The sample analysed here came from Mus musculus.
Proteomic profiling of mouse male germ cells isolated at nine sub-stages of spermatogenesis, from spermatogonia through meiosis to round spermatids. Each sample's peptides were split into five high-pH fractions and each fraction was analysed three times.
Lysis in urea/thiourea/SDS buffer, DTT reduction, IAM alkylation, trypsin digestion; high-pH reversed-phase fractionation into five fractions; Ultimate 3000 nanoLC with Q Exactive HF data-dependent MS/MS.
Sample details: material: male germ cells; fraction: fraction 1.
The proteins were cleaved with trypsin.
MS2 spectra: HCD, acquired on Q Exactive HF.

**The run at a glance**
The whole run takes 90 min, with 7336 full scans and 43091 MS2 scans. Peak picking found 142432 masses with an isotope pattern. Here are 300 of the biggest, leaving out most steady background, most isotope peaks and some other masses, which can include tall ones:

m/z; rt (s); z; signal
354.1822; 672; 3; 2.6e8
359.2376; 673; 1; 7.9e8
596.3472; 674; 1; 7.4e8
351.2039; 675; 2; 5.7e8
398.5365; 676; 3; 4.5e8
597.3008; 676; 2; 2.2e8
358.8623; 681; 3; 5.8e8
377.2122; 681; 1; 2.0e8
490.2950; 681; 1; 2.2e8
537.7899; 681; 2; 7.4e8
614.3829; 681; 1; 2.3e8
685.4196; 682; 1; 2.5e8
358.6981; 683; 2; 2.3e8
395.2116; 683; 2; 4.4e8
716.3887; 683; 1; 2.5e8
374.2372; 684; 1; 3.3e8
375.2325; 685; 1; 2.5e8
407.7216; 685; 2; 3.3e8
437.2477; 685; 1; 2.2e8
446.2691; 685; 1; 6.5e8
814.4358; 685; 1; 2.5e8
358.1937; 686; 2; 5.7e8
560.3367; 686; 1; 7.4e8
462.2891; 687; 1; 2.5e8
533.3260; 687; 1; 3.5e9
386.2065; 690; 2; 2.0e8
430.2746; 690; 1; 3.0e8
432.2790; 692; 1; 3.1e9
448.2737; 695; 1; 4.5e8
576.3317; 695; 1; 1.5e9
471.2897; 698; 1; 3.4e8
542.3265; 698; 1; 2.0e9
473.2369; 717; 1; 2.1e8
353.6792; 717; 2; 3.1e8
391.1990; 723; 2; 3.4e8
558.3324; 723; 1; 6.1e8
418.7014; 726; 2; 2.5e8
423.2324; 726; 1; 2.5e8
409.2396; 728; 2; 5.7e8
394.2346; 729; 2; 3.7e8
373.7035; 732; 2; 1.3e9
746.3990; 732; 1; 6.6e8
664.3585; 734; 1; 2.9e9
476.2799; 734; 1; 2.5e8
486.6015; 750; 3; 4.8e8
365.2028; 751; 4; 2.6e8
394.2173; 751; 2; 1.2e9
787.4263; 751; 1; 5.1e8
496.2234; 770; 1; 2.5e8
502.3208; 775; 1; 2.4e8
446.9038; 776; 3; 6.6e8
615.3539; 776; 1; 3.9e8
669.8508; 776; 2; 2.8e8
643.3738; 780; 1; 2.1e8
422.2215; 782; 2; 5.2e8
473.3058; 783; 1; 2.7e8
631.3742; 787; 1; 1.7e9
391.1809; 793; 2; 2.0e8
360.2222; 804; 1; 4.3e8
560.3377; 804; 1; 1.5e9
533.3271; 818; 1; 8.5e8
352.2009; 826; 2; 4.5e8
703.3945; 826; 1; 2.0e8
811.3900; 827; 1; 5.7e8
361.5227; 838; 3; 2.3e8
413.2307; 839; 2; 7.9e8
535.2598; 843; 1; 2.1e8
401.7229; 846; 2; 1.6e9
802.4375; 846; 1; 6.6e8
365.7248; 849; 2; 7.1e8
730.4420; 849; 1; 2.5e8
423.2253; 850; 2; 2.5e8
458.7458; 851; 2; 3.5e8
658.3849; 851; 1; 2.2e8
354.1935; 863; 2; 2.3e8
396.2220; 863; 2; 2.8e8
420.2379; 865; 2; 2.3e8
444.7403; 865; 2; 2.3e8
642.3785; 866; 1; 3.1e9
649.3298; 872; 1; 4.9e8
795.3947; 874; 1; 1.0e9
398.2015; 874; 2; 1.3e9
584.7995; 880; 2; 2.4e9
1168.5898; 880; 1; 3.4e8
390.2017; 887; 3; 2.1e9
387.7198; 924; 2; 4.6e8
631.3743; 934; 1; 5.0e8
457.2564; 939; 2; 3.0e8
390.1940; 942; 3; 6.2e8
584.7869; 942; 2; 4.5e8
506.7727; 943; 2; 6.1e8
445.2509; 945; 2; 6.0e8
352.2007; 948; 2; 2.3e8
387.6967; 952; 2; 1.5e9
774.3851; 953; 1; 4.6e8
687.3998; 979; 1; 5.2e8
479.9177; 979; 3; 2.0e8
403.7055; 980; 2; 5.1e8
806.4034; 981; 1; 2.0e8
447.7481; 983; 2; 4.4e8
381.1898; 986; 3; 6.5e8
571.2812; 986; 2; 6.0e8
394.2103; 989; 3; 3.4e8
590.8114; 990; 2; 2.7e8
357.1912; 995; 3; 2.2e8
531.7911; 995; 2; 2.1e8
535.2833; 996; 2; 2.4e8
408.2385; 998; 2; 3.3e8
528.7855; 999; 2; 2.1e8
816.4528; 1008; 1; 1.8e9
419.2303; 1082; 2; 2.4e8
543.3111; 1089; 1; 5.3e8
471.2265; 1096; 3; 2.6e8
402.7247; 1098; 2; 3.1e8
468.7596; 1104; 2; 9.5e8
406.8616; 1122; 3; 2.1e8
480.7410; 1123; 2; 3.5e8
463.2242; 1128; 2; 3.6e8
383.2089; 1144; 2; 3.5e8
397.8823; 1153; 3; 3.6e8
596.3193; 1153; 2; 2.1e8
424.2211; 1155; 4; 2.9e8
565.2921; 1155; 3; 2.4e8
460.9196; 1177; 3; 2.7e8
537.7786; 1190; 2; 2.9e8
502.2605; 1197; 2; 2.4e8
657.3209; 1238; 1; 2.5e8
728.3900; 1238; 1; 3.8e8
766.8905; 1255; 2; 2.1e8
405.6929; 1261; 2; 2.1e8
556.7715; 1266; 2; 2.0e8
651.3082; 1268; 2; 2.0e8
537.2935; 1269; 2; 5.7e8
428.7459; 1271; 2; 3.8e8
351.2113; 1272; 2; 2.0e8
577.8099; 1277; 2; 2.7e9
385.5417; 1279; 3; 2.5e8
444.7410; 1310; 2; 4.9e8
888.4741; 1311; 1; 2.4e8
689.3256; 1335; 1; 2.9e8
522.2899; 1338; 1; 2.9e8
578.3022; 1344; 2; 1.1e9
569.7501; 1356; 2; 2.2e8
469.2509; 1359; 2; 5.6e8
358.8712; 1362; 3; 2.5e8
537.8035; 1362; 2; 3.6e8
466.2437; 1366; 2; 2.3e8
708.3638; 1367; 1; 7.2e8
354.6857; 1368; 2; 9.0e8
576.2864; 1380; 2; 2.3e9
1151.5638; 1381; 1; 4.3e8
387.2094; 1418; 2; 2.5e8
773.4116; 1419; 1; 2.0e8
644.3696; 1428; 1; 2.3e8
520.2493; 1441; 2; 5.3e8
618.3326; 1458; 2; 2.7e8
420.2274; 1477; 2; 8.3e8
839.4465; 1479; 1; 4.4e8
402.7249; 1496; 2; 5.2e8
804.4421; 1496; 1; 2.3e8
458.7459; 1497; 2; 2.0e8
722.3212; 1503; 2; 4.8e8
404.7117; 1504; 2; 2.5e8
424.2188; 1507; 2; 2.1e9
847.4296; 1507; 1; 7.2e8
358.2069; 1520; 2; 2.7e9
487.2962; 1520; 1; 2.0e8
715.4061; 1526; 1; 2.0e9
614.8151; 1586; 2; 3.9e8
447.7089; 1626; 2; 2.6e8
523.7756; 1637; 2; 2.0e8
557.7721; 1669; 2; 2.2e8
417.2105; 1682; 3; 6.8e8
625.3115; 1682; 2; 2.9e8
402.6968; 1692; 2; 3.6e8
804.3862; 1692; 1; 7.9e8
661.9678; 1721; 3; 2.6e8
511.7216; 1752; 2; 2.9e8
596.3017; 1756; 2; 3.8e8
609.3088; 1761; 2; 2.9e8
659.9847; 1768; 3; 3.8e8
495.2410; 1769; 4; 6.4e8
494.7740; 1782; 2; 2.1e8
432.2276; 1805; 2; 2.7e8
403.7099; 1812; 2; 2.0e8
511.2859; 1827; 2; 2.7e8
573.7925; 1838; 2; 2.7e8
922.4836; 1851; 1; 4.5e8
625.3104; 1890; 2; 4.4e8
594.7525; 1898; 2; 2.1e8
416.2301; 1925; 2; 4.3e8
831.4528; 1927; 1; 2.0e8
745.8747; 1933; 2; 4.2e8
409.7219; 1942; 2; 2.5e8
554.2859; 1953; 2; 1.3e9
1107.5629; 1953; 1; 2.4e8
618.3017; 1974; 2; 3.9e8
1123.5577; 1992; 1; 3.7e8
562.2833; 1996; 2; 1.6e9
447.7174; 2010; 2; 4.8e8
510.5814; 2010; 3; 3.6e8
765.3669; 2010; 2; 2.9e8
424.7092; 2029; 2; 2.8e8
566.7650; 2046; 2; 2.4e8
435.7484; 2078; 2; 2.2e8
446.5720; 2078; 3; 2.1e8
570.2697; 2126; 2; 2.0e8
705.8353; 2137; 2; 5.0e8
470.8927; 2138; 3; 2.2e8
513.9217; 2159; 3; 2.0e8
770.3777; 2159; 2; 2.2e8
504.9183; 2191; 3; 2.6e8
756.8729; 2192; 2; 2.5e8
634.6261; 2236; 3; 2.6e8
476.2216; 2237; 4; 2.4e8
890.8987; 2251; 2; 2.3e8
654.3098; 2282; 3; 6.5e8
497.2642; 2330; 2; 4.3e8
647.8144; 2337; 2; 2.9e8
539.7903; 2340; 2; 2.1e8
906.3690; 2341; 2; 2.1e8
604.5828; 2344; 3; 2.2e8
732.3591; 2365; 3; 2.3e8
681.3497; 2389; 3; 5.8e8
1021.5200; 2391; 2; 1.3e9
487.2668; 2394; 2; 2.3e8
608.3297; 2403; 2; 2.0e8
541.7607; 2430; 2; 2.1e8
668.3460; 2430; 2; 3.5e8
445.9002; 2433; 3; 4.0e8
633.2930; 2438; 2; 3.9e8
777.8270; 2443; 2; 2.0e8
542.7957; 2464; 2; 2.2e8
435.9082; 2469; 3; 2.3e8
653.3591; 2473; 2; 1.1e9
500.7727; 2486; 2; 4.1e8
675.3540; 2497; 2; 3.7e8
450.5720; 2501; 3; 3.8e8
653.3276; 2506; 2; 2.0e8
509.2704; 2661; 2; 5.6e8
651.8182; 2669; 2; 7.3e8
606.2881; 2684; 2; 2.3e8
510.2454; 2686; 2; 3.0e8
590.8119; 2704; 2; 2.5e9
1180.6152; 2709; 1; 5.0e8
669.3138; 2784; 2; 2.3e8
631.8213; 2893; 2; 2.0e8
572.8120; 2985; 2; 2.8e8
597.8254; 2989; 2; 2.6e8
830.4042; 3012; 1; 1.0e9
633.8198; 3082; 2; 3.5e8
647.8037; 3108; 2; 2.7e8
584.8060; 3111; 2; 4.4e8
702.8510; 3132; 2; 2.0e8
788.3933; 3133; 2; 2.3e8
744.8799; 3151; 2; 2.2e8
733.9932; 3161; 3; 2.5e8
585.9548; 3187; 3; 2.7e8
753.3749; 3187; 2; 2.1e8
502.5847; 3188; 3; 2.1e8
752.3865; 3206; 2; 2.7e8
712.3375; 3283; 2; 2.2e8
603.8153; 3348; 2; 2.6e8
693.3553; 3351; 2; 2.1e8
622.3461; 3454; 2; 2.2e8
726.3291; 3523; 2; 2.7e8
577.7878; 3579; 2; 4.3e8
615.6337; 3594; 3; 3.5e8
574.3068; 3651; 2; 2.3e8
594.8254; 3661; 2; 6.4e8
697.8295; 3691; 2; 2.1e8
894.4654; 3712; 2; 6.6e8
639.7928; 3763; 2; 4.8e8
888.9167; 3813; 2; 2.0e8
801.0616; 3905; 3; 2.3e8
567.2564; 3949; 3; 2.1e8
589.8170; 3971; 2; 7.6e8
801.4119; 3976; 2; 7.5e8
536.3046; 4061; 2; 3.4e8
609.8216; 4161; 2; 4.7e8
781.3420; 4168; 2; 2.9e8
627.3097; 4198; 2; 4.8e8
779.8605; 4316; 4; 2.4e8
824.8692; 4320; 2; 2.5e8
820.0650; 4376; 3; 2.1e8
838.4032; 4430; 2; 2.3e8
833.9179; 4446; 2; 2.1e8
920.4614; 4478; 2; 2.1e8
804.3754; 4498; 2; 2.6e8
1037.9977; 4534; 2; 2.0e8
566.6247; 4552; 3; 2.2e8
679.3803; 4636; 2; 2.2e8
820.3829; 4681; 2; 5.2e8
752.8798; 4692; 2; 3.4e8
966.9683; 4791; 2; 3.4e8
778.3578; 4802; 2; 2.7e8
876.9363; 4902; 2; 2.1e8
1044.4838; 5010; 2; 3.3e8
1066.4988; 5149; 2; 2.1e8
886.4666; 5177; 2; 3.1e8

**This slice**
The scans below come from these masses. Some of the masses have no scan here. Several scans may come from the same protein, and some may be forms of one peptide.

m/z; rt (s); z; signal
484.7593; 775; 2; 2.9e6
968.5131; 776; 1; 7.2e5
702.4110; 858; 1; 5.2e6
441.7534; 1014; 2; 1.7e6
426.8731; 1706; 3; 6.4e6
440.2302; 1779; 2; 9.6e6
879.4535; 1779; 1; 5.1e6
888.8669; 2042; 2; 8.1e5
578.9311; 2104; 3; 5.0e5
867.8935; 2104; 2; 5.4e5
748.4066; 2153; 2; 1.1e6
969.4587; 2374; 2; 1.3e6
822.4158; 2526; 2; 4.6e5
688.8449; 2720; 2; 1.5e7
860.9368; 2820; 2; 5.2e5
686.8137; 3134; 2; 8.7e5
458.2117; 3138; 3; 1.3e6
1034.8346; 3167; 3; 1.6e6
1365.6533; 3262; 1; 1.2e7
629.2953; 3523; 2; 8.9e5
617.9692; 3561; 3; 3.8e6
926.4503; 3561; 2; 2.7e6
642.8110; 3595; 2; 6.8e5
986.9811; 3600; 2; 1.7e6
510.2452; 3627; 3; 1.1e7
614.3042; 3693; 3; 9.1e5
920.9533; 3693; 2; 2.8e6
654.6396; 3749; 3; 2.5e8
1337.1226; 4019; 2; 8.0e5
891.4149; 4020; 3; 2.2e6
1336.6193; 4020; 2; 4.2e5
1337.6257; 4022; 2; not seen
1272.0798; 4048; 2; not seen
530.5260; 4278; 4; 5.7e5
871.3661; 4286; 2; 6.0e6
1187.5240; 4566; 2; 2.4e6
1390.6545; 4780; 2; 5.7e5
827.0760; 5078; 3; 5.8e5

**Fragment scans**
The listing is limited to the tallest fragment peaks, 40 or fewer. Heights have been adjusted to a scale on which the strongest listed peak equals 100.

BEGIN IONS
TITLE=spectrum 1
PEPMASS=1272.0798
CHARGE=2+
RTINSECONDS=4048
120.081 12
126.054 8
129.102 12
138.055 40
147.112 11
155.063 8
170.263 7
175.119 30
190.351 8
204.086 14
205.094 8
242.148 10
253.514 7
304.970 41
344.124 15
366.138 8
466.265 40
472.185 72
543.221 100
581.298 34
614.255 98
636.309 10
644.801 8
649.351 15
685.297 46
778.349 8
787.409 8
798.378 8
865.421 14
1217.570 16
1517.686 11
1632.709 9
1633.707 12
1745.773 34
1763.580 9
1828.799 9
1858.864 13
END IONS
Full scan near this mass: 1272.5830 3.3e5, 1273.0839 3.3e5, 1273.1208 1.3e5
Call: C(pyrocam)SLQAAAILDANDSHQTDTSSQVK
Estimated confidence: favoured, 70%
Other possibilities: none in contention
Protein: Signal recognition particle subunit SRP68 (Srp68, Q8BMA6), if the peptide is right
Labelled peaks: y_1-H2O (129.10) | y_1 (147.11) | internal LQ (242.15) | b_3 (344.12) | b_4 (472.19) | b_5 (543.22) | b_6 (614.26) | y_6 (649.35) | b_7 (685.30) | b_8 (798.38) | y_8 (865.42) | y_11 (1217.57) | y_14 (1517.69) | y_15 (1632.71) | y_15+i (1633.71) | y_16 (1745.77) | y_17 (1858.86)

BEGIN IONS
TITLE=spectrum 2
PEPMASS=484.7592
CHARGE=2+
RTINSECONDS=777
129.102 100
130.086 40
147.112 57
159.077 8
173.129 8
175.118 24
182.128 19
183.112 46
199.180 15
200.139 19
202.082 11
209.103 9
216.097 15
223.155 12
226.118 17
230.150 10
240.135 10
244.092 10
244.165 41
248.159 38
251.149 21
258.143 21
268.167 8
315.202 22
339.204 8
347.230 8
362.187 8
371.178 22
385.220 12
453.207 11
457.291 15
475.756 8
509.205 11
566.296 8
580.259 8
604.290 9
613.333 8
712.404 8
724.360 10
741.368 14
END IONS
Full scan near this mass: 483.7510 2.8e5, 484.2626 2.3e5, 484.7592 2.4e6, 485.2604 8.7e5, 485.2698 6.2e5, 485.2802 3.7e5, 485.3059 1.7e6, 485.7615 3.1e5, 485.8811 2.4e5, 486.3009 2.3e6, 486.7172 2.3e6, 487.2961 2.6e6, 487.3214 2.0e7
Call: NEQHLVTK
Estimated confidence: probable, 90%
Other possibilities: QVQDLHTK (outside chance, 5%)
Different peptides fit this precursor.
Protein: Eukaryotic translation initiation factor 2D (Eif2d, Q61211)
Labelled peaks (first sequence): y_1-H2O (129.10) | y_1-NH3 (130.09) | y_1 (147.11) | a_2 (216.10) | y_2-H2O (230.15) | b_2 (244.09) | y_2 (248.16) | y_3 (347.23) | precursor-H2O(2+) (475.76) | b_4 (509.21)

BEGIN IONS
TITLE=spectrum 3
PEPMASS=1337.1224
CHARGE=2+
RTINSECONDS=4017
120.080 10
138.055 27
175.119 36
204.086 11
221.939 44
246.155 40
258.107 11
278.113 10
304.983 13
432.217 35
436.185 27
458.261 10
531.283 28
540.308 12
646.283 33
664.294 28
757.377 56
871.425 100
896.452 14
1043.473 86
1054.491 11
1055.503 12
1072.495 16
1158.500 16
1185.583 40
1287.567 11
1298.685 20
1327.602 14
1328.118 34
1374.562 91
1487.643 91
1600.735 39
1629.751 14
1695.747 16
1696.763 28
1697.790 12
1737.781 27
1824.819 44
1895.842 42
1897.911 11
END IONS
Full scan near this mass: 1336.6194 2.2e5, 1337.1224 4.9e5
Call: EVSYNALASHIISEDGDNPEVGEAR selected as M+1
Estimated confidence: secure, 99%
Other possibilities: none in contention
Protein: PAX-interacting protein 1 (Paxip1, Q6NZQ4)
Labelled peaks: y_1 (175.12) | y_2 (246.16) | internal GEA (258.11) | internal YN (278.11) | y_4 (432.22) | y_5 (531.28) | b_6-H2O (646.28) | b_6 (664.29) | y_7 (757.38) | y_8 (871.43) | y_10 (1043.47) | b_10-H2O (1054.49) | b_10-H2O+i (1055.50) | b_10 (1072.50) | y_11 (1158.50) | b_11 (1185.58) | y_12 (1287.57) | b_12 (1298.69) | precursor-H2O(2+) (1327.60) | precursor-NH3(2+) (1328.12) | y_13 (1374.56) | y_14 (1487.64) | y_15 (1600.74) | b_15 (1629.75) | y_16 (1737.78) | y_17 (1824.82) | y_18 (1895.84)

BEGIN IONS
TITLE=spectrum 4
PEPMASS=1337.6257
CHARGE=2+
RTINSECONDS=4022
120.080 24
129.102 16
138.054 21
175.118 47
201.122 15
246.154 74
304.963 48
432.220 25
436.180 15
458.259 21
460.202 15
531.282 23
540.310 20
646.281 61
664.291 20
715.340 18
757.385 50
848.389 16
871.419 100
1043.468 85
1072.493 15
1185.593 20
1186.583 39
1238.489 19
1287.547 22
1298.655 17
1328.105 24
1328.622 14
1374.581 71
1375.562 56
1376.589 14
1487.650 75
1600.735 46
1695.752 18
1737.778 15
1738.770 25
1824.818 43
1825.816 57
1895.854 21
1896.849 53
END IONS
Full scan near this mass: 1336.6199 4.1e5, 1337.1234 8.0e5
Call: EVSYNALASHIISEDGDNPEVGEAR selected as M+2
Estimated confidence: secure, 99%
Other possibilities: none in contention
Protein: PAX-interacting protein 1 (Paxip1, Q6NZQ4)
Labelled peaks: y_1 (175.12) | a_2 (201.12) | y_2 (246.15) | y_4 (432.22) | internal SYNA (436.18) | y_5 (531.28) | b_6-H2O (646.28) | b_6 (664.29) | y_7 (757.39) | y_8 (871.42) | y_10 (1043.47) | b_10 (1072.49) | b_11 (1185.59) | y_12 (1287.55) | b_12 (1298.66) | precursor-NH3(2+) (1328.11) | y_13 (1374.58) | y_14 (1487.65) | y_15 (1600.74) | y_16 (1737.78) | y_16+i (1738.77) | y_17 (1824.82) | y_17+i (1825.82) | y_18 (1895.85) | y_18+i (1896.85)

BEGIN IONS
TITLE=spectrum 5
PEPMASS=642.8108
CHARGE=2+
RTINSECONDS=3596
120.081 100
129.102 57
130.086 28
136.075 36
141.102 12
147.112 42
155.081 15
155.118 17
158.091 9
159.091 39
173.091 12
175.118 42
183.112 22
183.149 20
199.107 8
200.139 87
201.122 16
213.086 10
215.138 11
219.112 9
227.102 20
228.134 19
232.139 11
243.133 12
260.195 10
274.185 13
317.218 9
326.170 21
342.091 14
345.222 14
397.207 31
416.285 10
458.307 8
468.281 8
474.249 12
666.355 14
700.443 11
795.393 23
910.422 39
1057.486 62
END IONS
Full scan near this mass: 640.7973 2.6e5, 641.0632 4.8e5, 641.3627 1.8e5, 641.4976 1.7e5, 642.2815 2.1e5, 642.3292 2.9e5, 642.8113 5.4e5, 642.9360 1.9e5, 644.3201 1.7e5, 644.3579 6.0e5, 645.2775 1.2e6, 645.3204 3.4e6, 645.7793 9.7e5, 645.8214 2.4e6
Call: NLFDETQYVR
Estimated confidence: secure, 99%
Other possibilities: none in contention
Protein: Breast cancer type 2 susceptibility protein homolog (Brca2, P97929)
Labelled peaks: Imm-F (120.08) | Imm-Y (136.08) | y_1-NH3 (158.09) | y_1 (175.12) | a_2 (200.14) | b_2 (228.13) | y_2 (274.19) | y_5 (666.36) | y_6 (795.39) | y_7 (910.42) | y_8 (1057.49)

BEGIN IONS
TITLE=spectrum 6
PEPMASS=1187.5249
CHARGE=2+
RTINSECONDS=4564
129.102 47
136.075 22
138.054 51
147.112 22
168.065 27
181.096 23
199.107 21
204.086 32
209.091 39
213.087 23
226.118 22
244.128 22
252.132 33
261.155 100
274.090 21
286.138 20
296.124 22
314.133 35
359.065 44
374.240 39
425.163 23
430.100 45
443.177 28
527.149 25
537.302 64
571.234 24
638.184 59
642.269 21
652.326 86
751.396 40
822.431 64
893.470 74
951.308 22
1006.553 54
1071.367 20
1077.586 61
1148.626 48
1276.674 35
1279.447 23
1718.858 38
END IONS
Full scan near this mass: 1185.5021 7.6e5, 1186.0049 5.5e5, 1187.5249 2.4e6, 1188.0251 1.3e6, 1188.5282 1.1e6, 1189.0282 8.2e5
Call: no peptide assigned

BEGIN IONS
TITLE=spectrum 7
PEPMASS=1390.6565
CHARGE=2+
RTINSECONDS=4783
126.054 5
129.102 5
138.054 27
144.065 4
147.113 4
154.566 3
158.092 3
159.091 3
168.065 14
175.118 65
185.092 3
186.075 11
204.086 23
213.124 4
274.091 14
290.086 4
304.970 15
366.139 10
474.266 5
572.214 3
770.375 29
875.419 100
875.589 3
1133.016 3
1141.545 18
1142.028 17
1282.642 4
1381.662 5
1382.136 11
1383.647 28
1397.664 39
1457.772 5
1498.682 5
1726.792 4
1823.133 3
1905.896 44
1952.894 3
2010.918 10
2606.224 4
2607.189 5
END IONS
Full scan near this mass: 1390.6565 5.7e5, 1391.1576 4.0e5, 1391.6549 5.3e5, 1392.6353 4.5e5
Call: AQALDRDGNLVEDFVFDGGTGEIADR
Estimated confidence: probable, 90%
Other possibilities: none in contention
Protein: L-2-hydroxyglutarate dehydrogenase, mitochondrial (L2hgdh, Q91YP0)
Labelled peaks: y_1-NH3 (158.09) | y_1 (175.12) | y_4 (474.27) | b_7 (770.38) | y_9 (875.42) | y_21-NH3(2+) (1133.02) | y_21(2+) (1141.55) | b_12 (1282.64) | precursor-H2O(2+) (1381.66) | precursor-NH3(2+) (1382.14) | y_13 (1383.65) | b_13 (1397.66) | y_14 (1498.68) | y_16 (1726.79) | b_17 (1905.90) | y_19 (2010.92) | b_25 (2606.22)

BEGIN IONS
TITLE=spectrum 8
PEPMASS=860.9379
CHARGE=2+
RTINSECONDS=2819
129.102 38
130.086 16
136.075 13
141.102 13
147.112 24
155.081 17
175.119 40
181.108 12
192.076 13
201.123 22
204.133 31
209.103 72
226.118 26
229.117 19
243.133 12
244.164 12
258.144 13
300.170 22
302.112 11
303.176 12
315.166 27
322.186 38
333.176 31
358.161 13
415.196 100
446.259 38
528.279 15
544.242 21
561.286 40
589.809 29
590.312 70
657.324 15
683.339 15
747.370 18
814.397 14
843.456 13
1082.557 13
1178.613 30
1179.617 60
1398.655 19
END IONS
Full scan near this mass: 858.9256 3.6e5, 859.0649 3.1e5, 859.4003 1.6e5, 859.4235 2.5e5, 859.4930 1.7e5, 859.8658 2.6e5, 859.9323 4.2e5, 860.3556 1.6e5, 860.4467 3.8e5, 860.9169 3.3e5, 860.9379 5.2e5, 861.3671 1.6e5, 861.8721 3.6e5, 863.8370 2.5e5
Call: DLSPGAPPAVAAAAPEER selected as M+2
Estimated confidence: uncertain, 40%
Other possibilities: none in contention
Protein: Probable E3 ubiquitin-protein ligase HECTD2 (Hectd2, Q8CDU6), if the peptide is right
Labelled peaks: y_1 (175.12) | a_2 (201.12) | internal PGA (226.12) | b_2 (229.12) | y_3-H2O (415.20) | y_12(2+) (589.81) | y_12(2+)+i (590.31) | y_8 (814.40) | y_12 (1178.61) | y_12+i (1179.62)

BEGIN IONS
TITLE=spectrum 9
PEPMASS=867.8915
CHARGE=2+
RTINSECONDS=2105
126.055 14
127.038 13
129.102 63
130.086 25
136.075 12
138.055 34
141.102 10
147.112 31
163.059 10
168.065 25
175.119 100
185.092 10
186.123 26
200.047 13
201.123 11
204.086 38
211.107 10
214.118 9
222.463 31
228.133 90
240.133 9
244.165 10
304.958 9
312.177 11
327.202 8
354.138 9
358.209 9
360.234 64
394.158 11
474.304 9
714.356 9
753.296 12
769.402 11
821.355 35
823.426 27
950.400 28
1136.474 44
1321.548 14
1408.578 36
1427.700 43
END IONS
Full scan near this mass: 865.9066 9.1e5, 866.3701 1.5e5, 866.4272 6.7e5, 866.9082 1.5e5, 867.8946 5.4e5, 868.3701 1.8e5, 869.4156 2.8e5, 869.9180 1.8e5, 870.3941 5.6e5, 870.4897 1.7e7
Call: INVSGQWEGEC(cam)N(deam)GKR
Estimated confidence: secure, 98%
Other possibilities: none in contention
Protein: Adapter molecule crk (Crk, Q64010)
Labelled peaks: y_1 (175.12) | internal GK (186.12) | b_2-NH3 (211.11) | internal NV (214.12) | b_2 (228.13) | b_3 (327.20) | y_3 (360.23) | y_7 (821.36) | y_8 (950.40) | y_9 (1136.47) | y_11 (1321.55) | y_12 (1408.58)

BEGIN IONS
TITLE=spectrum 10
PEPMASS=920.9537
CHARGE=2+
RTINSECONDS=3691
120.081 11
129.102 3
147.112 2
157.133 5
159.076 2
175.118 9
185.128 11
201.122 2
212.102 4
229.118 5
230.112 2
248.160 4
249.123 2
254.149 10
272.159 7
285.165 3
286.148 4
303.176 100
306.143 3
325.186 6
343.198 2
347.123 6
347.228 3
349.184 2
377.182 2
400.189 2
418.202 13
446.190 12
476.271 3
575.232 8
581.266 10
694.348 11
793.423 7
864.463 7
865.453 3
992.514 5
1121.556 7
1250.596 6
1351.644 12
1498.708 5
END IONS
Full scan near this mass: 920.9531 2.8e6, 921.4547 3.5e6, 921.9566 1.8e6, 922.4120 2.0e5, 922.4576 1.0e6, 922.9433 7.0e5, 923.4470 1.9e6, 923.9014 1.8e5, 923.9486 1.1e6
Call: LASAFTEEQAVLYN(deam)QR
Estimated confidence: secure, 99%
Other possibilities: none in contention
Protein: Signal recognition particle subunit SRP68 (Srp68, Q8BMA6)
Labelled peaks: Imm-F (120.08) | a_2 (157.13) | internal AS (159.08) | y_1 (175.12) | b_2 (185.13) | internal ASA-H2O (212.10) | internal ASA (230.11) | internal FT (249.12) | b_3-H2O (254.15) | b_3 (272.16) | y_2-H2O (285.17) | y_2-NH3 (286.15) | y_2 (303.18) | internal SAF (306.14) | b_4-H2O (325.19) | b_4 (343.20) | internal ASAF (377.18) | y_3 (418.20) | y_4 (581.27) | y_5 (694.35) | y_6 (793.42) | y_7 (864.46) | y_8 (992.51) | y_9 (1121.56) | y_10 (1250.60) | y_11 (1351.64) | y_12 (1498.71)

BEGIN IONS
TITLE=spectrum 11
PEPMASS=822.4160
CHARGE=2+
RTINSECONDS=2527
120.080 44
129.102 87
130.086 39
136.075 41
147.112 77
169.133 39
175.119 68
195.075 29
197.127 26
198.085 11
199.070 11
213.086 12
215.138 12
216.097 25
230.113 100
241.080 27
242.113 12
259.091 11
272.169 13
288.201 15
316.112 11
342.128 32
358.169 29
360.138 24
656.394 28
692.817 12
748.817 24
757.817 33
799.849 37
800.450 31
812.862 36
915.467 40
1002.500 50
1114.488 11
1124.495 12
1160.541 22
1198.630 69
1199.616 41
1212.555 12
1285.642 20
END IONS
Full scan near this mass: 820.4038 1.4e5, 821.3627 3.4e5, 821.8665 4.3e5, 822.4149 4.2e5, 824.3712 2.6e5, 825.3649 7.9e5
Call: TQQSPVSN(deam)GSPELGIK selected as M+1
Estimated confidence: favoured, 65%
Other possibilities: none in contention
Protein: ETS-related transcription factor Elf-2 (Elf2, Q9JHC9), if the peptide is right
Labelled peaks: y_1-H2O (129.10) | y_1-NH3 (130.09) | y_1 (147.11) | b_2-NH3 (213.09) | b_2 (230.11) | internal GSP (242.11) | b_3 (358.17) | y_6 (656.39) | y_8 (800.45) | y_9 (915.47) | y_10 (1002.50) | y_12 (1198.63) | y_13 (1285.64)

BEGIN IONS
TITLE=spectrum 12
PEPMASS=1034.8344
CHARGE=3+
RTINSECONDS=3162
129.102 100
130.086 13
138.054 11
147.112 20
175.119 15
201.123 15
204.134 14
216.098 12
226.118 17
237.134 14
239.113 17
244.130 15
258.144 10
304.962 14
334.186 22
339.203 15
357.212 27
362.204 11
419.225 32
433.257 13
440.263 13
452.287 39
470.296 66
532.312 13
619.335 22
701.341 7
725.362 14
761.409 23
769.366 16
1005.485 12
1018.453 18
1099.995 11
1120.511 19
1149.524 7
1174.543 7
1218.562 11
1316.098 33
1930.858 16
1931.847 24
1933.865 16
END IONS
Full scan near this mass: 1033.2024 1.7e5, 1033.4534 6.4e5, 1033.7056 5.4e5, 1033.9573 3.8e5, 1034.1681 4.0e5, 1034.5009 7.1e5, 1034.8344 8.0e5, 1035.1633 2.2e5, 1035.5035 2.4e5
Call: LDKLPVHVYEVDEEADKDEDAASLGSQK selected as M+2
Estimated confidence: probable, 90%
Other possibilities: none in contention
Protein: Dedicator of cytokinesis protein 9 (Dock9, Q8BIK4)
Labelled peaks: y_1-H2O (129.10) | y_1-NH3 (130.09) | y_1 (147.11) | a_2 (201.12) | internal SQ (216.10) | internal VH (237.13) | internal DK (244.13) | y_2-NH3 (258.14) | internal PVH (334.19) | b_3-H2O (339.20) | b_3 (357.21) | y_3 (362.20) | y_4 (419.23) | internal PVHV (433.26) | b_4-H2O (452.29) | b_4 (470.30) | y_5 (532.31) | y_6 (619.34) | internal PVHVYE (725.36) | y_8 (761.41) | y_10 (1005.49) | y_19(2+) (1018.45) | y_20(2+) (1100.00) | y_11 (1120.51) | y_21(2+) (1149.52) | y_24(2+) (1316.10)

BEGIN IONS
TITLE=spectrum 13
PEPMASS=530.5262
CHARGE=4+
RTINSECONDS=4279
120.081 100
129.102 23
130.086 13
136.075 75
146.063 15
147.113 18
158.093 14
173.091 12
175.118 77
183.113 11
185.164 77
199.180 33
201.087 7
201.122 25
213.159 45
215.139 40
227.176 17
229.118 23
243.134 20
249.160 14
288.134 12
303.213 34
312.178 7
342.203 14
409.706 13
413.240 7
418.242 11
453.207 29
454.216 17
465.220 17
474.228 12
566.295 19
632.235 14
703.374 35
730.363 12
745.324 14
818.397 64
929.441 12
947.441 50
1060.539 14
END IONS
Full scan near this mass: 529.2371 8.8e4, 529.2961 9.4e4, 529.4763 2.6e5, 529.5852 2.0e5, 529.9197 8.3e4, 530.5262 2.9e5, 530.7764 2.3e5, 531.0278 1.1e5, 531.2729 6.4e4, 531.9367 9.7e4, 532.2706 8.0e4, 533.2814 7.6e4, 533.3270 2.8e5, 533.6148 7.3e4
Call: IVEAFGTEVLLEN(deam)GDIDRK
Estimated confidence: secure, 99%
Other possibilities: none in contention
Protein: Dephospho-CoA kinase domain-containing protein (Dcakd, Q8BHC4)
Labelled peaks: Imm-F (120.08) | y_1-H2O (129.10) | y_1-NH3 (130.09) | y_1 (147.11) | internal EA-CO (173.09) | a_2 (185.16) | internal LL-CO (199.18) | internal EA (201.09) | internal VE-CO (201.12) | b_2 (213.16) | internal LE-CO (215.14) | internal LL (227.18) | internal VE (229.12) | internal LE (243.13) | y_2 (303.21) | b_3 (342.20) | y_7(2+) (409.71) | b_4 (413.24) | y_3 (418.24) | y_8-H2O(2+) (465.22) | y_8(2+) (474.23) | y_6 (703.37) | y_7 (818.40) | y_8-H2O (929.44) | y_8 (947.44) | y_9 (1060.54)

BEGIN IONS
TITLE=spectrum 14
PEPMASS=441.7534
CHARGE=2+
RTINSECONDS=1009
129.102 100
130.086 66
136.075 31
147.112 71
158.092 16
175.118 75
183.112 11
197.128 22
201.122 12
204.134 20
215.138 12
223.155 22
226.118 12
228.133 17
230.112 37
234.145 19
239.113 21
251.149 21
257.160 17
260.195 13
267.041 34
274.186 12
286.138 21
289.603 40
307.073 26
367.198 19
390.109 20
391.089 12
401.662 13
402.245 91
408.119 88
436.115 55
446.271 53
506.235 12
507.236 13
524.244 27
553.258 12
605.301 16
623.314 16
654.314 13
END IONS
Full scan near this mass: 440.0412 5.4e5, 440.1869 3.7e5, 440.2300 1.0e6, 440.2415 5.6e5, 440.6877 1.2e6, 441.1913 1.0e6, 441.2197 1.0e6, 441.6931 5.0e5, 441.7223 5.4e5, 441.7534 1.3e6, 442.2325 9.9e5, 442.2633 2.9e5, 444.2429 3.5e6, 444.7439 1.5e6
Call: HTVGEVIK
Estimated confidence: secure, 99%
Other possibilities: none in contention
Protein: Serine/threonine-protein kinase Nek1 (Nek1, P51954)
Labelled peaks: y_1-H2O (129.10) | y_1-NH3 (130.09) | y_1 (147.11) | b_2 (239.11) | y_2 (260.20) | internal VGE (286.14) | b_5-H2O (506.24) | b_5 (524.24) | b_6-H2O (605.30) | b_6 (623.31)

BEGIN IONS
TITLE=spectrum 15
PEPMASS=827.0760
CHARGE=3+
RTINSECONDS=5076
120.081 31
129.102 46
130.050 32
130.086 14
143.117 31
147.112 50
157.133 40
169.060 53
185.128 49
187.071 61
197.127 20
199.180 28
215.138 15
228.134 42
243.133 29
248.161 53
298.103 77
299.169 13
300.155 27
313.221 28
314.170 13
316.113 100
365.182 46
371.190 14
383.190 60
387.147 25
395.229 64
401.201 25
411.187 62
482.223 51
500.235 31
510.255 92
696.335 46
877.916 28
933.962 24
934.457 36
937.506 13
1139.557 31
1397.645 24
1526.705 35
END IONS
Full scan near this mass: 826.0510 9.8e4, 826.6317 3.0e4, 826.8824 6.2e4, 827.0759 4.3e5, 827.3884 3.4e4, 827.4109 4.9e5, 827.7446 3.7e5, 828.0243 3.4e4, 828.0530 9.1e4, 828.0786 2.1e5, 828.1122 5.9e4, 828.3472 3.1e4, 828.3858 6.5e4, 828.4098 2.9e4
Call: EGEIAILGGIEEESDKLWN(deam)FTK
Estimated confidence: secure, 99%
Other possibilities: none in contention
Protein: Cytokine receptor-like factor 3 (Crlf3, Q9Z2L7)
Labelled peaks: Imm-F (120.08) | y_1-H2O (129.10) | y_1-NH3 (130.09) | y_1 (147.11) | internal IA-CO (157.13) | b_2-H2O (169.06) | internal IA (185.13) | b_2 (187.07) | internal EI-CO (215.14) | internal LGG (228.13) | internal EI (243.13) | y_2 (248.16) | b_3-H2O (298.10) | internal GEI (300.16) | internal EIA (314.17) | b_3 (316.11) | internal GEIA (371.19) | y_3 (395.23) | b_4-H2O (411.19) | b_5-H2O (482.22) | b_5 (500.24) | y_4 (510.26) | y_5 (696.34) | y_16(2+) (933.96) | y_16(2+)+i (934.46) | y_7 (937.51) | y_9 (1139.56) | y_11 (1397.65) | y_12 (1526.71)

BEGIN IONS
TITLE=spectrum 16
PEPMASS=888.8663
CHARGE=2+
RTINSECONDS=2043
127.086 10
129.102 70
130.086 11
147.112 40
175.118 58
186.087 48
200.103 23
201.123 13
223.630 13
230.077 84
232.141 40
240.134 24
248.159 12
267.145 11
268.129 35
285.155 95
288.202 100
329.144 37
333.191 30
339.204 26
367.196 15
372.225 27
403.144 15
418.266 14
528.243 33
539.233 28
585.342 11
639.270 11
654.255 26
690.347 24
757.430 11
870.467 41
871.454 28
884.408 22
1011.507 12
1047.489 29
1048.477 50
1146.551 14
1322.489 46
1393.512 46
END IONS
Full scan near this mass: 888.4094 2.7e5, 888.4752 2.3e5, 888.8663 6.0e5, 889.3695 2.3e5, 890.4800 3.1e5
Call: QGVVAGSC(cam)SNYDC(cam)MTK
Estimated confidence: secure, 99%
Other possibilities: none in contention
Protein: Cancer/testis antigen 55 (Ct55, Q14BQ3)
Labelled peaks: y_1-H2O (129.10) | y_1-NH3 (130.09) | y_1 (147.11) | b_2 (186.09) | y_2 (248.16) | b_3-H2O (267.15) | b_3-NH3 (268.13) | b_3 (285.16) | b_4-NH3 (367.20) | y_4 (539.23) | y_5 (654.26) | y_12 (1393.51)

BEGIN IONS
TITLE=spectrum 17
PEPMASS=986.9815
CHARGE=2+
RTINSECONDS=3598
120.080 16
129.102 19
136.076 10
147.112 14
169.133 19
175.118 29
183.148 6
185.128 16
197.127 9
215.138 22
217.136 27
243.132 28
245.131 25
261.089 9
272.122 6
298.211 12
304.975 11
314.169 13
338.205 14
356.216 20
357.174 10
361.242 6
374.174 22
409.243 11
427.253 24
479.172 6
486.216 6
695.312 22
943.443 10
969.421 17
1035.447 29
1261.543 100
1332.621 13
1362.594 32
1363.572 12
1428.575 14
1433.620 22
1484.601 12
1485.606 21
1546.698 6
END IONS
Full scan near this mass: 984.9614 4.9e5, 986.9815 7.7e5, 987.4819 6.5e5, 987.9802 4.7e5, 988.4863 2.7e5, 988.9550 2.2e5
Call: ELLALATPEPAGDC(cam)SSVSR
Estimated confidence: secure, 99%
Other possibilities: none in contention
Protein: Telomere length regulation protein TEL2 homolog (Telo2, Q9DC40)
Labelled peaks: y_1 (175.12) | internal LA (185.13) | a_2 (215.14) | b_2 (243.13) | internal LLA (298.21) | b_3-H2O (338.21) | b_3 (356.22) | b_4-H2O (409.24) | b_4 (427.25) | y_6 (695.31) | y_10 (1035.45) | y_12 (1261.54) | y_13 (1362.59) | y_14 (1433.62) | y_15 (1546.70)

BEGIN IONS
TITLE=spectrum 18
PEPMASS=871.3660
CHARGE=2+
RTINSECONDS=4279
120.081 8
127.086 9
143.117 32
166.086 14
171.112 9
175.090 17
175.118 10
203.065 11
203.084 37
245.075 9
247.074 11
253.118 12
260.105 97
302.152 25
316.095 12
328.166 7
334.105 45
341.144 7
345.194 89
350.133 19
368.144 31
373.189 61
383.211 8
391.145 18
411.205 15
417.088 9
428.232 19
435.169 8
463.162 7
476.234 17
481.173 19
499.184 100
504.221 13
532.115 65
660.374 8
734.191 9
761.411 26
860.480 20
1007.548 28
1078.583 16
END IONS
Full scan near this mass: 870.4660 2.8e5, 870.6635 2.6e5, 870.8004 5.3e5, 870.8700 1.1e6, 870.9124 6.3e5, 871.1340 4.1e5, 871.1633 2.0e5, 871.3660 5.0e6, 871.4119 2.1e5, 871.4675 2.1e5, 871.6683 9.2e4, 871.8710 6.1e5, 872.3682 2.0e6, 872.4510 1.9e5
Call: no peptide assigned

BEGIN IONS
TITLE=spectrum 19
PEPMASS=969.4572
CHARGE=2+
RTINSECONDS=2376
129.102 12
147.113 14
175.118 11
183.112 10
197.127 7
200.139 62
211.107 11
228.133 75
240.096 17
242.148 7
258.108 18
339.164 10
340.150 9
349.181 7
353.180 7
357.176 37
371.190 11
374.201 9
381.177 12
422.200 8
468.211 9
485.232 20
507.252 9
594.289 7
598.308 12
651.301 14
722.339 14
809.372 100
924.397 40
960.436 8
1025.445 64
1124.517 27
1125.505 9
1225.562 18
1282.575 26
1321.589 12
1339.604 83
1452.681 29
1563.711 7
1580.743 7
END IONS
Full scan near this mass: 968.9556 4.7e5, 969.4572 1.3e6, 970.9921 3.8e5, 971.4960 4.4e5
Call: QEVQLAETEAFSLNSDR selected as M+1
Estimated confidence: favoured, 80%
Other possibilities: none in contention
Protein: Voltage-dependent T-type calcium channel subunit alpha (Cacna1i, E9Q7P2), if the peptide is right
Labelled peaks: y_1 (175.12) | b_2-H2O (240.10) | b_2 (258.11) | b_3-H2O (339.16) | b_3-NH3 (340.15) | b_3 (357.18) | b_4-NH3 (468.21) | b_4 (485.23) | b_5 (598.31) | precursor-NH3(2+) (960.44) | y_12-H2O (1321.59) | y_12 (1339.60) | y_13 (1452.68) | y_14-NH3 (1563.71) | y_14 (1580.74)

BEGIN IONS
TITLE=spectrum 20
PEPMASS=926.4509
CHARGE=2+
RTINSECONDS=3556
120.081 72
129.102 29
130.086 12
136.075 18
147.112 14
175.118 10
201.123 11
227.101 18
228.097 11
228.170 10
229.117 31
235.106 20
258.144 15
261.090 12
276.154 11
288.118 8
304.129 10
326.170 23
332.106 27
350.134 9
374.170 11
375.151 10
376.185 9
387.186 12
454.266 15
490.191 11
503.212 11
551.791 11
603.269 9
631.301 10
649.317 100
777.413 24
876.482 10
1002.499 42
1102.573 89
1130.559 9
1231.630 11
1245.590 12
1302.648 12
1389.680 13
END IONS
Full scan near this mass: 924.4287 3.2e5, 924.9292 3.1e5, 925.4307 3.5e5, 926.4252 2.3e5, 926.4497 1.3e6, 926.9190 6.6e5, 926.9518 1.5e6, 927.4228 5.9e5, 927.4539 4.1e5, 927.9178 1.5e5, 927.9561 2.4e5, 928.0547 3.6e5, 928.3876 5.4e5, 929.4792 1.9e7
Call: LDFSSAEPEVKPFEEK
Estimated confidence: secure, 99%
Other possibilities: none in contention
Protein: Dedicator of cytokinesis protein 9 (Dock9, Q8BIK4)
Labelled peaks: Imm-F (120.08) | y_1-H2O (129.10) | y_1-NH3 (130.09) | y_1 (147.11) | a_2 (201.12) | internal EP (227.10) | internal VK (228.17) | b_2 (229.12) | internal FS (235.11) | y_2-H2O (258.14) | y_2 (276.15) | internal SAE (288.12) | internal PEV (326.17) | internal DFS (350.13) | internal PFE (374.17) | internal SSAE (375.15) | b_3 (376.19) | y_3-H2O (387.19) | internal PEVK (454.27) | internal PFEE (503.21) | y_9(2+) (551.79) | b_6-H2O (603.27) | y_5-H2O (631.30) | y_5 (649.32) | y_6 (777.41) | y_7 (876.48) | y_9 (1102.57) | y_11 (1302.65) | y_12 (1389.68)

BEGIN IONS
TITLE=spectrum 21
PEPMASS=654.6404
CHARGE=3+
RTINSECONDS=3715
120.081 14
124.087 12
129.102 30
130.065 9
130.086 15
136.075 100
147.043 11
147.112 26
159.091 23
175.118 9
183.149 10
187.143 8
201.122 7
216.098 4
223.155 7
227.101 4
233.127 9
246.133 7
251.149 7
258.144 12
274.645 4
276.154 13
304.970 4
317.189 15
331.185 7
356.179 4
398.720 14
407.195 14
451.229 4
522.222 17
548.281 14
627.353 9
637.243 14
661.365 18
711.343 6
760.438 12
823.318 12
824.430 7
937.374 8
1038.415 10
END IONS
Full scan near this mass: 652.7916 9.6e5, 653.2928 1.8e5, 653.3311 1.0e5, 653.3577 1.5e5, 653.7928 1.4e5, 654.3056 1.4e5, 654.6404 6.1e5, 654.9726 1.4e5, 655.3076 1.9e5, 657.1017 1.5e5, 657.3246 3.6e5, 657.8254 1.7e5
Call: unassigned

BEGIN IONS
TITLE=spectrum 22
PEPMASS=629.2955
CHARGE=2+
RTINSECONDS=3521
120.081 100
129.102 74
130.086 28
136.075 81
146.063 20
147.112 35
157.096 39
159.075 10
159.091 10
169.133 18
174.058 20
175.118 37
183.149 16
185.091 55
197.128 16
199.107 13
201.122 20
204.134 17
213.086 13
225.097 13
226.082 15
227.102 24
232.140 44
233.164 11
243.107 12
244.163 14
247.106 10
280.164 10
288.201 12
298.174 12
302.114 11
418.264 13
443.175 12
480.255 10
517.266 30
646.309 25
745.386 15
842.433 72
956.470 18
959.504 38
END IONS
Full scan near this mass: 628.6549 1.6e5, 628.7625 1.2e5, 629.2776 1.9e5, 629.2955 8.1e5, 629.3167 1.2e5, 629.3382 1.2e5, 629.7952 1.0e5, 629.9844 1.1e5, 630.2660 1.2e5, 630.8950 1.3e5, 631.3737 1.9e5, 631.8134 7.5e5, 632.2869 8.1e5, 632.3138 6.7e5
Call: (ac)-MQNPVEGLDGR
Estimated confidence: secure, 99%
Other possibilities: none in contention
Protein: L antigen family member 3 (Ctag2l1, A3KG45)
Labelled peaks: a_1 (146.06) | b_1 (174.06) | y_1 (175.12) | y_2 (232.14) | b_2 (302.11) | y_5 (517.27) | y_6 (646.31) | y_7 (745.39) | y_8 (842.43) | y_9 (956.47)

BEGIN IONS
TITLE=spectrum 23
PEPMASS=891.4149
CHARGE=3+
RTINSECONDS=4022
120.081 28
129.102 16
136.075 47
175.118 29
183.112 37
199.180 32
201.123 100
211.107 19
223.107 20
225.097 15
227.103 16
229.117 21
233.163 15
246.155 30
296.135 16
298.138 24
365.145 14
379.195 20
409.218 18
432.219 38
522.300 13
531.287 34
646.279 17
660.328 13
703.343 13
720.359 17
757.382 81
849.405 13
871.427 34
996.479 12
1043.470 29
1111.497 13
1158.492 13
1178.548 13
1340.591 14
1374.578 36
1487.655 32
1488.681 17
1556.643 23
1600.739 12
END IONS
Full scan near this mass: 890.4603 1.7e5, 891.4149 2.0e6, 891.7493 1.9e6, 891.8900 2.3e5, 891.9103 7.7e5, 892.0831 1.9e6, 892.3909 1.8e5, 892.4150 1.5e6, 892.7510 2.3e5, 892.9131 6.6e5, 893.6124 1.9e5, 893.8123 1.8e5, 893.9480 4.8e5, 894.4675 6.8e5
Call: EVSYNALASHIISEDGDNPEVGEAR
Estimated confidence: secure, 99%
Other possibilities: none in contention
Protein: PAX-interacting protein 1 (Paxip1, Q6NZQ4)
Labelled peaks: Imm-Y (136.08) | y_1 (175.12) | a_2 (201.12) | b_2-H2O (211.11) | internal SH (225.10) | internal PE (227.10) | b_2 (229.12) | y_2 (246.16) | internal ASH (296.14) | b_3-H2O (298.14) | internal SYN (365.15) | y_7(2+) (379.20) | internal LASH (409.22) | y_4 (432.22) | y_5 (531.29) | b_6-H2O (646.28) | y_6 (660.33) | y_7 (757.38) | y_8 (871.43) | y_10 (1043.47) | y_11 (1158.49) | y_13 (1374.58) | y_14 (1487.66) | y_15 (1600.74)

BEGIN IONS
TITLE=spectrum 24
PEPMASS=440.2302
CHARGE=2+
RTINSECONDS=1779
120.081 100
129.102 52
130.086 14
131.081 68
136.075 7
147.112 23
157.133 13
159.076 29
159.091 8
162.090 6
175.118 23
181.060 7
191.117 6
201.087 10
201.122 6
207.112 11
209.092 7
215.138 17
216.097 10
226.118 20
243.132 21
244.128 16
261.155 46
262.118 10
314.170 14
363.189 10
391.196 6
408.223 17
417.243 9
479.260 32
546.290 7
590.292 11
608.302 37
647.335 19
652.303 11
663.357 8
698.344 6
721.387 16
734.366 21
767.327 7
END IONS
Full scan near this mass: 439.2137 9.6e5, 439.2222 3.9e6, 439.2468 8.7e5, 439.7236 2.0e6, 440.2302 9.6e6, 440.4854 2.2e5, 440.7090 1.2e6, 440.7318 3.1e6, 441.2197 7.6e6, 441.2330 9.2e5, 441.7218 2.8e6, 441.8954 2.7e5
Call: SAIEAFNK
Estimated confidence: secure, 99%
Other possibilities: none in contention
Protein: Signal recognition particle subunit SRP68 (Srp68, Q8BMA6)
Labelled peaks: Imm-F (120.08) | y_1-H2O (129.10) | y_1-NH3 (130.09) | a_2 (131.08) | y_1 (147.11) | b_2 (159.08) | internal EA (201.09) | internal IE-CO (215.14) | internal IE (243.13) | y_2-NH3 (244.13) | y_2 (261.16) | internal FN (262.12) | internal AIE (314.17) | y_3-NH3 (391.20) | y_3 (408.22) | y_4 (479.26) | y_5-H2O (590.29) | y_5 (608.30) | y_6 (721.39)
Apparently also in the isolation window: FSTELER, 2+, precursor 441.22. Ions: y_1 (175.12) | y_3 (417.24) | y_4 (546.29) | y_5 (647.34) | y_6 (734.37)

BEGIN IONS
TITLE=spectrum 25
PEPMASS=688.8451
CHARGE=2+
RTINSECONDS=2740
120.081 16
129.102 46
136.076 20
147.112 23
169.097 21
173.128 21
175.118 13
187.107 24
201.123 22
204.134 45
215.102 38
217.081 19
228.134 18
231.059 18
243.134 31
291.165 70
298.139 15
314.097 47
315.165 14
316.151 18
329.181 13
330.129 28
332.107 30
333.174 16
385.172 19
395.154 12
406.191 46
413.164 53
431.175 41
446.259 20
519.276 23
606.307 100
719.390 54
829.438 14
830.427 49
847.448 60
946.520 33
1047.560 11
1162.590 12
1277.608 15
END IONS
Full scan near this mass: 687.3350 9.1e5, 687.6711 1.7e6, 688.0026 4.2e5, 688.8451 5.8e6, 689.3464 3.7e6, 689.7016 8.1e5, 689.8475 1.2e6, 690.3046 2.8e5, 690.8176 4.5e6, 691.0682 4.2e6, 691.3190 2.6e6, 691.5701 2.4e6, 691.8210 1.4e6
Call: VN(deam)DTVQISLDSGK
Estimated confidence: secure, 99%
Other possibilities: none in contention
Protein: a variant or close relative of Small ribosomal subunit protein eS4 (Rps4x, P62702)
Labelled peaks: y_1-H2O (129.10) | y_1 (147.11) | internal TV-CO (173.13) | a_2 (187.11) | internal TV (201.12) | y_2 (204.13) | b_2 (215.10) | internal DT (217.08) | internal VQ (228.13) | internal N(deam)D (231.06) | y_3 (291.17) | internal DTV-H2O (298.14) | internal N(deam)DT-H2O (314.10) | internal DTV (316.15) | internal TVQ (329.18) | b_3 (330.13) | internal N(deam)DT (332.11) | y_4 (406.19) | b_4-H2O (413.16) | b_4 (431.18) | y_5 (519.28) | y_6 (606.31) | y_7 (719.39) | y_8-H2O (829.44) | y_8-NH3 (830.43) | y_8 (847.45) | y_9 (946.52) | y_10 (1047.56) | y_11 (1162.59) | y_12 (1277.61)

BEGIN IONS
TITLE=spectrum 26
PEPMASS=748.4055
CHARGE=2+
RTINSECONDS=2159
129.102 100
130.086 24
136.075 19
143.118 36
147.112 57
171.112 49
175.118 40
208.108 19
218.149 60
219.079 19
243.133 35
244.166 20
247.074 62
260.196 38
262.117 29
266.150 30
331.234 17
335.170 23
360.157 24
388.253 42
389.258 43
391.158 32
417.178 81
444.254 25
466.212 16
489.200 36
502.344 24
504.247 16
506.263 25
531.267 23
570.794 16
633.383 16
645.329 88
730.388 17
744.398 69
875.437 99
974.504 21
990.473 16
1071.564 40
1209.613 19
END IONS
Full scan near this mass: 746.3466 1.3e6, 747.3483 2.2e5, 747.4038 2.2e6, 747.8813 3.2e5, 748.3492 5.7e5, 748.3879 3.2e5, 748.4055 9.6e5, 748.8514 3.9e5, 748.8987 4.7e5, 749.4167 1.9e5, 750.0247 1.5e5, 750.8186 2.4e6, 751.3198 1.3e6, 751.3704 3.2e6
Call: unknown

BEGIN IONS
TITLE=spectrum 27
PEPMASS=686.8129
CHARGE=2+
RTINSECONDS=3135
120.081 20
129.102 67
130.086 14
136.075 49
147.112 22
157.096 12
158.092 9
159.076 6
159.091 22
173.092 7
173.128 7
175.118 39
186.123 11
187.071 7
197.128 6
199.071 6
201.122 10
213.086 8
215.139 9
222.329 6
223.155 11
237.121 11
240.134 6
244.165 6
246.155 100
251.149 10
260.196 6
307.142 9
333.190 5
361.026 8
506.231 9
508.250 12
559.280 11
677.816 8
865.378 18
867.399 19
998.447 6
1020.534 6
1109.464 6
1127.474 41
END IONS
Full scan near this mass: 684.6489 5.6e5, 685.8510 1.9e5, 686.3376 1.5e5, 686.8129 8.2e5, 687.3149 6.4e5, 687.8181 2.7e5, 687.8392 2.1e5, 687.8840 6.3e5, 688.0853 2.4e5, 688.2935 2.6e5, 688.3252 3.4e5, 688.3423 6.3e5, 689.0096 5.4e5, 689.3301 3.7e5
Call: EGYRPFDFDAR
Estimated confidence: secure, 99%
Other possibilities: none in contention
Protein: L-2-hydroxyglutarate dehydrogenase, mitochondrial (L2hgdh, Q91YP0)
Labelled peaks: Imm-F (120.08) | Imm-Y (136.08) | y_1-NH3 (158.09) | a_2 (159.08) | y_1 (175.12) | b_2 (187.07) | y_2 (246.16) | b_4 (506.23) | y_4 (508.25) | precursor-H2O(2+) (677.82) | b_7 (865.38) | y_7 (867.40) | b_9-H2O (1109.46) | b_9 (1127.47)

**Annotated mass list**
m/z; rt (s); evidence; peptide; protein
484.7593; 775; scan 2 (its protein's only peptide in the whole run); NEQHLVTK; Eif2d (rests on one peptide)
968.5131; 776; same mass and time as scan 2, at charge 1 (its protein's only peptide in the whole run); NEQHLVTK; Eif2d (rests on one peptide)
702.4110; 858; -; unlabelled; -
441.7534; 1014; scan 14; HTVGEVIK; Nek1
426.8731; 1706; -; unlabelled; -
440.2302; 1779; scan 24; SAIEAFNK; Srp68
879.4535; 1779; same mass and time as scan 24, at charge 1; SAIEAFNK; Srp68
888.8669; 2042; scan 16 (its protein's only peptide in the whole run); QGVVAGSC(cam)SNYDC(cam)MTK; Ct55 (rests on one peptide)
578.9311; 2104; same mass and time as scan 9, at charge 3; INVSGQWEGEC(cam)N(deam)GKR; Crk
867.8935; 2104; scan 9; INVSGQWEGEC(cam)N(deam)GKR; Crk
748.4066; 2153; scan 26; unlabelled; -
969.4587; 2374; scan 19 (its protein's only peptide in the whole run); QEVQLAETEAFSLNSDR selected as M+1 (uncertain); Cacna1i, if the peptide is right (rests on one peptide)
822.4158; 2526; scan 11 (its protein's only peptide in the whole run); TQQSPVSN(deam)GSPELGIK selected as M+1 (uncertain); Elf2, if the peptide is right (rests on one peptide)
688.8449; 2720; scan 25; VN(deam)DTVQISLDSGK; a variant or close relative of Rps4x
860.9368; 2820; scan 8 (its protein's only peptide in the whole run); DLSPGAPPAVAAAAPEER selected as M+2 (only a guess); Hectd2, if the peptide is right (rests on one peptide)
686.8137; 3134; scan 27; EGYRPFDFDAR; L2hgdh
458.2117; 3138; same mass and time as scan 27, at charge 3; EGYRPFDFDAR; L2hgdh
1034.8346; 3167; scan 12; LDKLPVHVYEVDEEADKDEDAASLGSQK selected as M+2; Dock9
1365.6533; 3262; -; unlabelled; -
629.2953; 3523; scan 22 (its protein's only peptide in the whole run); (ac)-MQNPVEGLDGR; Ctag2l1 (rests on one peptide)
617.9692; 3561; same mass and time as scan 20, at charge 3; LDFSSAEPEVKPFEEK; Dock9
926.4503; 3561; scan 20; LDFSSAEPEVKPFEEK; Dock9
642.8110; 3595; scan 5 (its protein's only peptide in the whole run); NLFDETQYVR; Brca2 (rests on one peptide)
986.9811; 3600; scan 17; ELLALATPEPAGDC(cam)SSVSR; Telo2
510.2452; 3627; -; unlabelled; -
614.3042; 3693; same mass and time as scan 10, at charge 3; LASAFTEEQAVLYN(deam)QR; Srp68
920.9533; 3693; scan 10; LASAFTEEQAVLYN(deam)QR; Srp68
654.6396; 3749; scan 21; unlabelled; -
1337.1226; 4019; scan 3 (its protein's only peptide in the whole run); EVSYNALASHIISEDGDNPEVGEAR selected as M+1; Paxip1 (rests on one peptide)
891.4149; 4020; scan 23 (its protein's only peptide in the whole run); EVSYNALASHIISEDGDNPEVGEAR; Paxip1 (rests on one peptide)
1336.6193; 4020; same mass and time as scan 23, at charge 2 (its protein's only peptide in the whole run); EVSYNALASHIISEDGDNPEVGEAR; Paxip1 (rests on one peptide)
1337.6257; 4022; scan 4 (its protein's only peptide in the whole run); EVSYNALASHIISEDGDNPEVGEAR selected as M+2; Paxip1 (rests on one peptide)
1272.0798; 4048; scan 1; C(pyrocam)SLQAAAILDANDSHQTDTSSQVK (uncertain); Srp68, if the peptide is right
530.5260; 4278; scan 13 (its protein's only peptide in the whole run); IVEAFGTEVLLEN(deam)GDIDRK; Dcakd (rests on one peptide)
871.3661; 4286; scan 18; unlabelled; -
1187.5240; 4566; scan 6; unlabelled; -
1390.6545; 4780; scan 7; AQALDRDGNLVEDFVFDGGTGEIADR; L2hgdh
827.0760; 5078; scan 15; EGEIAILGGIEEESDKLWN(deam)FTK; Crlf3

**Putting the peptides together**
- Scans 7 and 27: 2 peptides of L-2-hydroxyglutarate dehydrogenase, mitochondrial (L2hgdh, Q91YP0). These scans cover residues 337-347 and 407-432 of its 464 residues.
- Scans 10 and 24: 2 peptides of Signal recognition particle subunit SRP68 (Srp68, Q8BMA6). These scans cover residues 205-212 and 220-235 of its 625 residues. Scan 1 may belong here too.
- Scans 12 and 20: 2 peptides of Dedicator of cytokinesis protein 9 (Dock9, Q8BIK4). These scans cover residues 156-183 and 359-374 of its 2055 residues.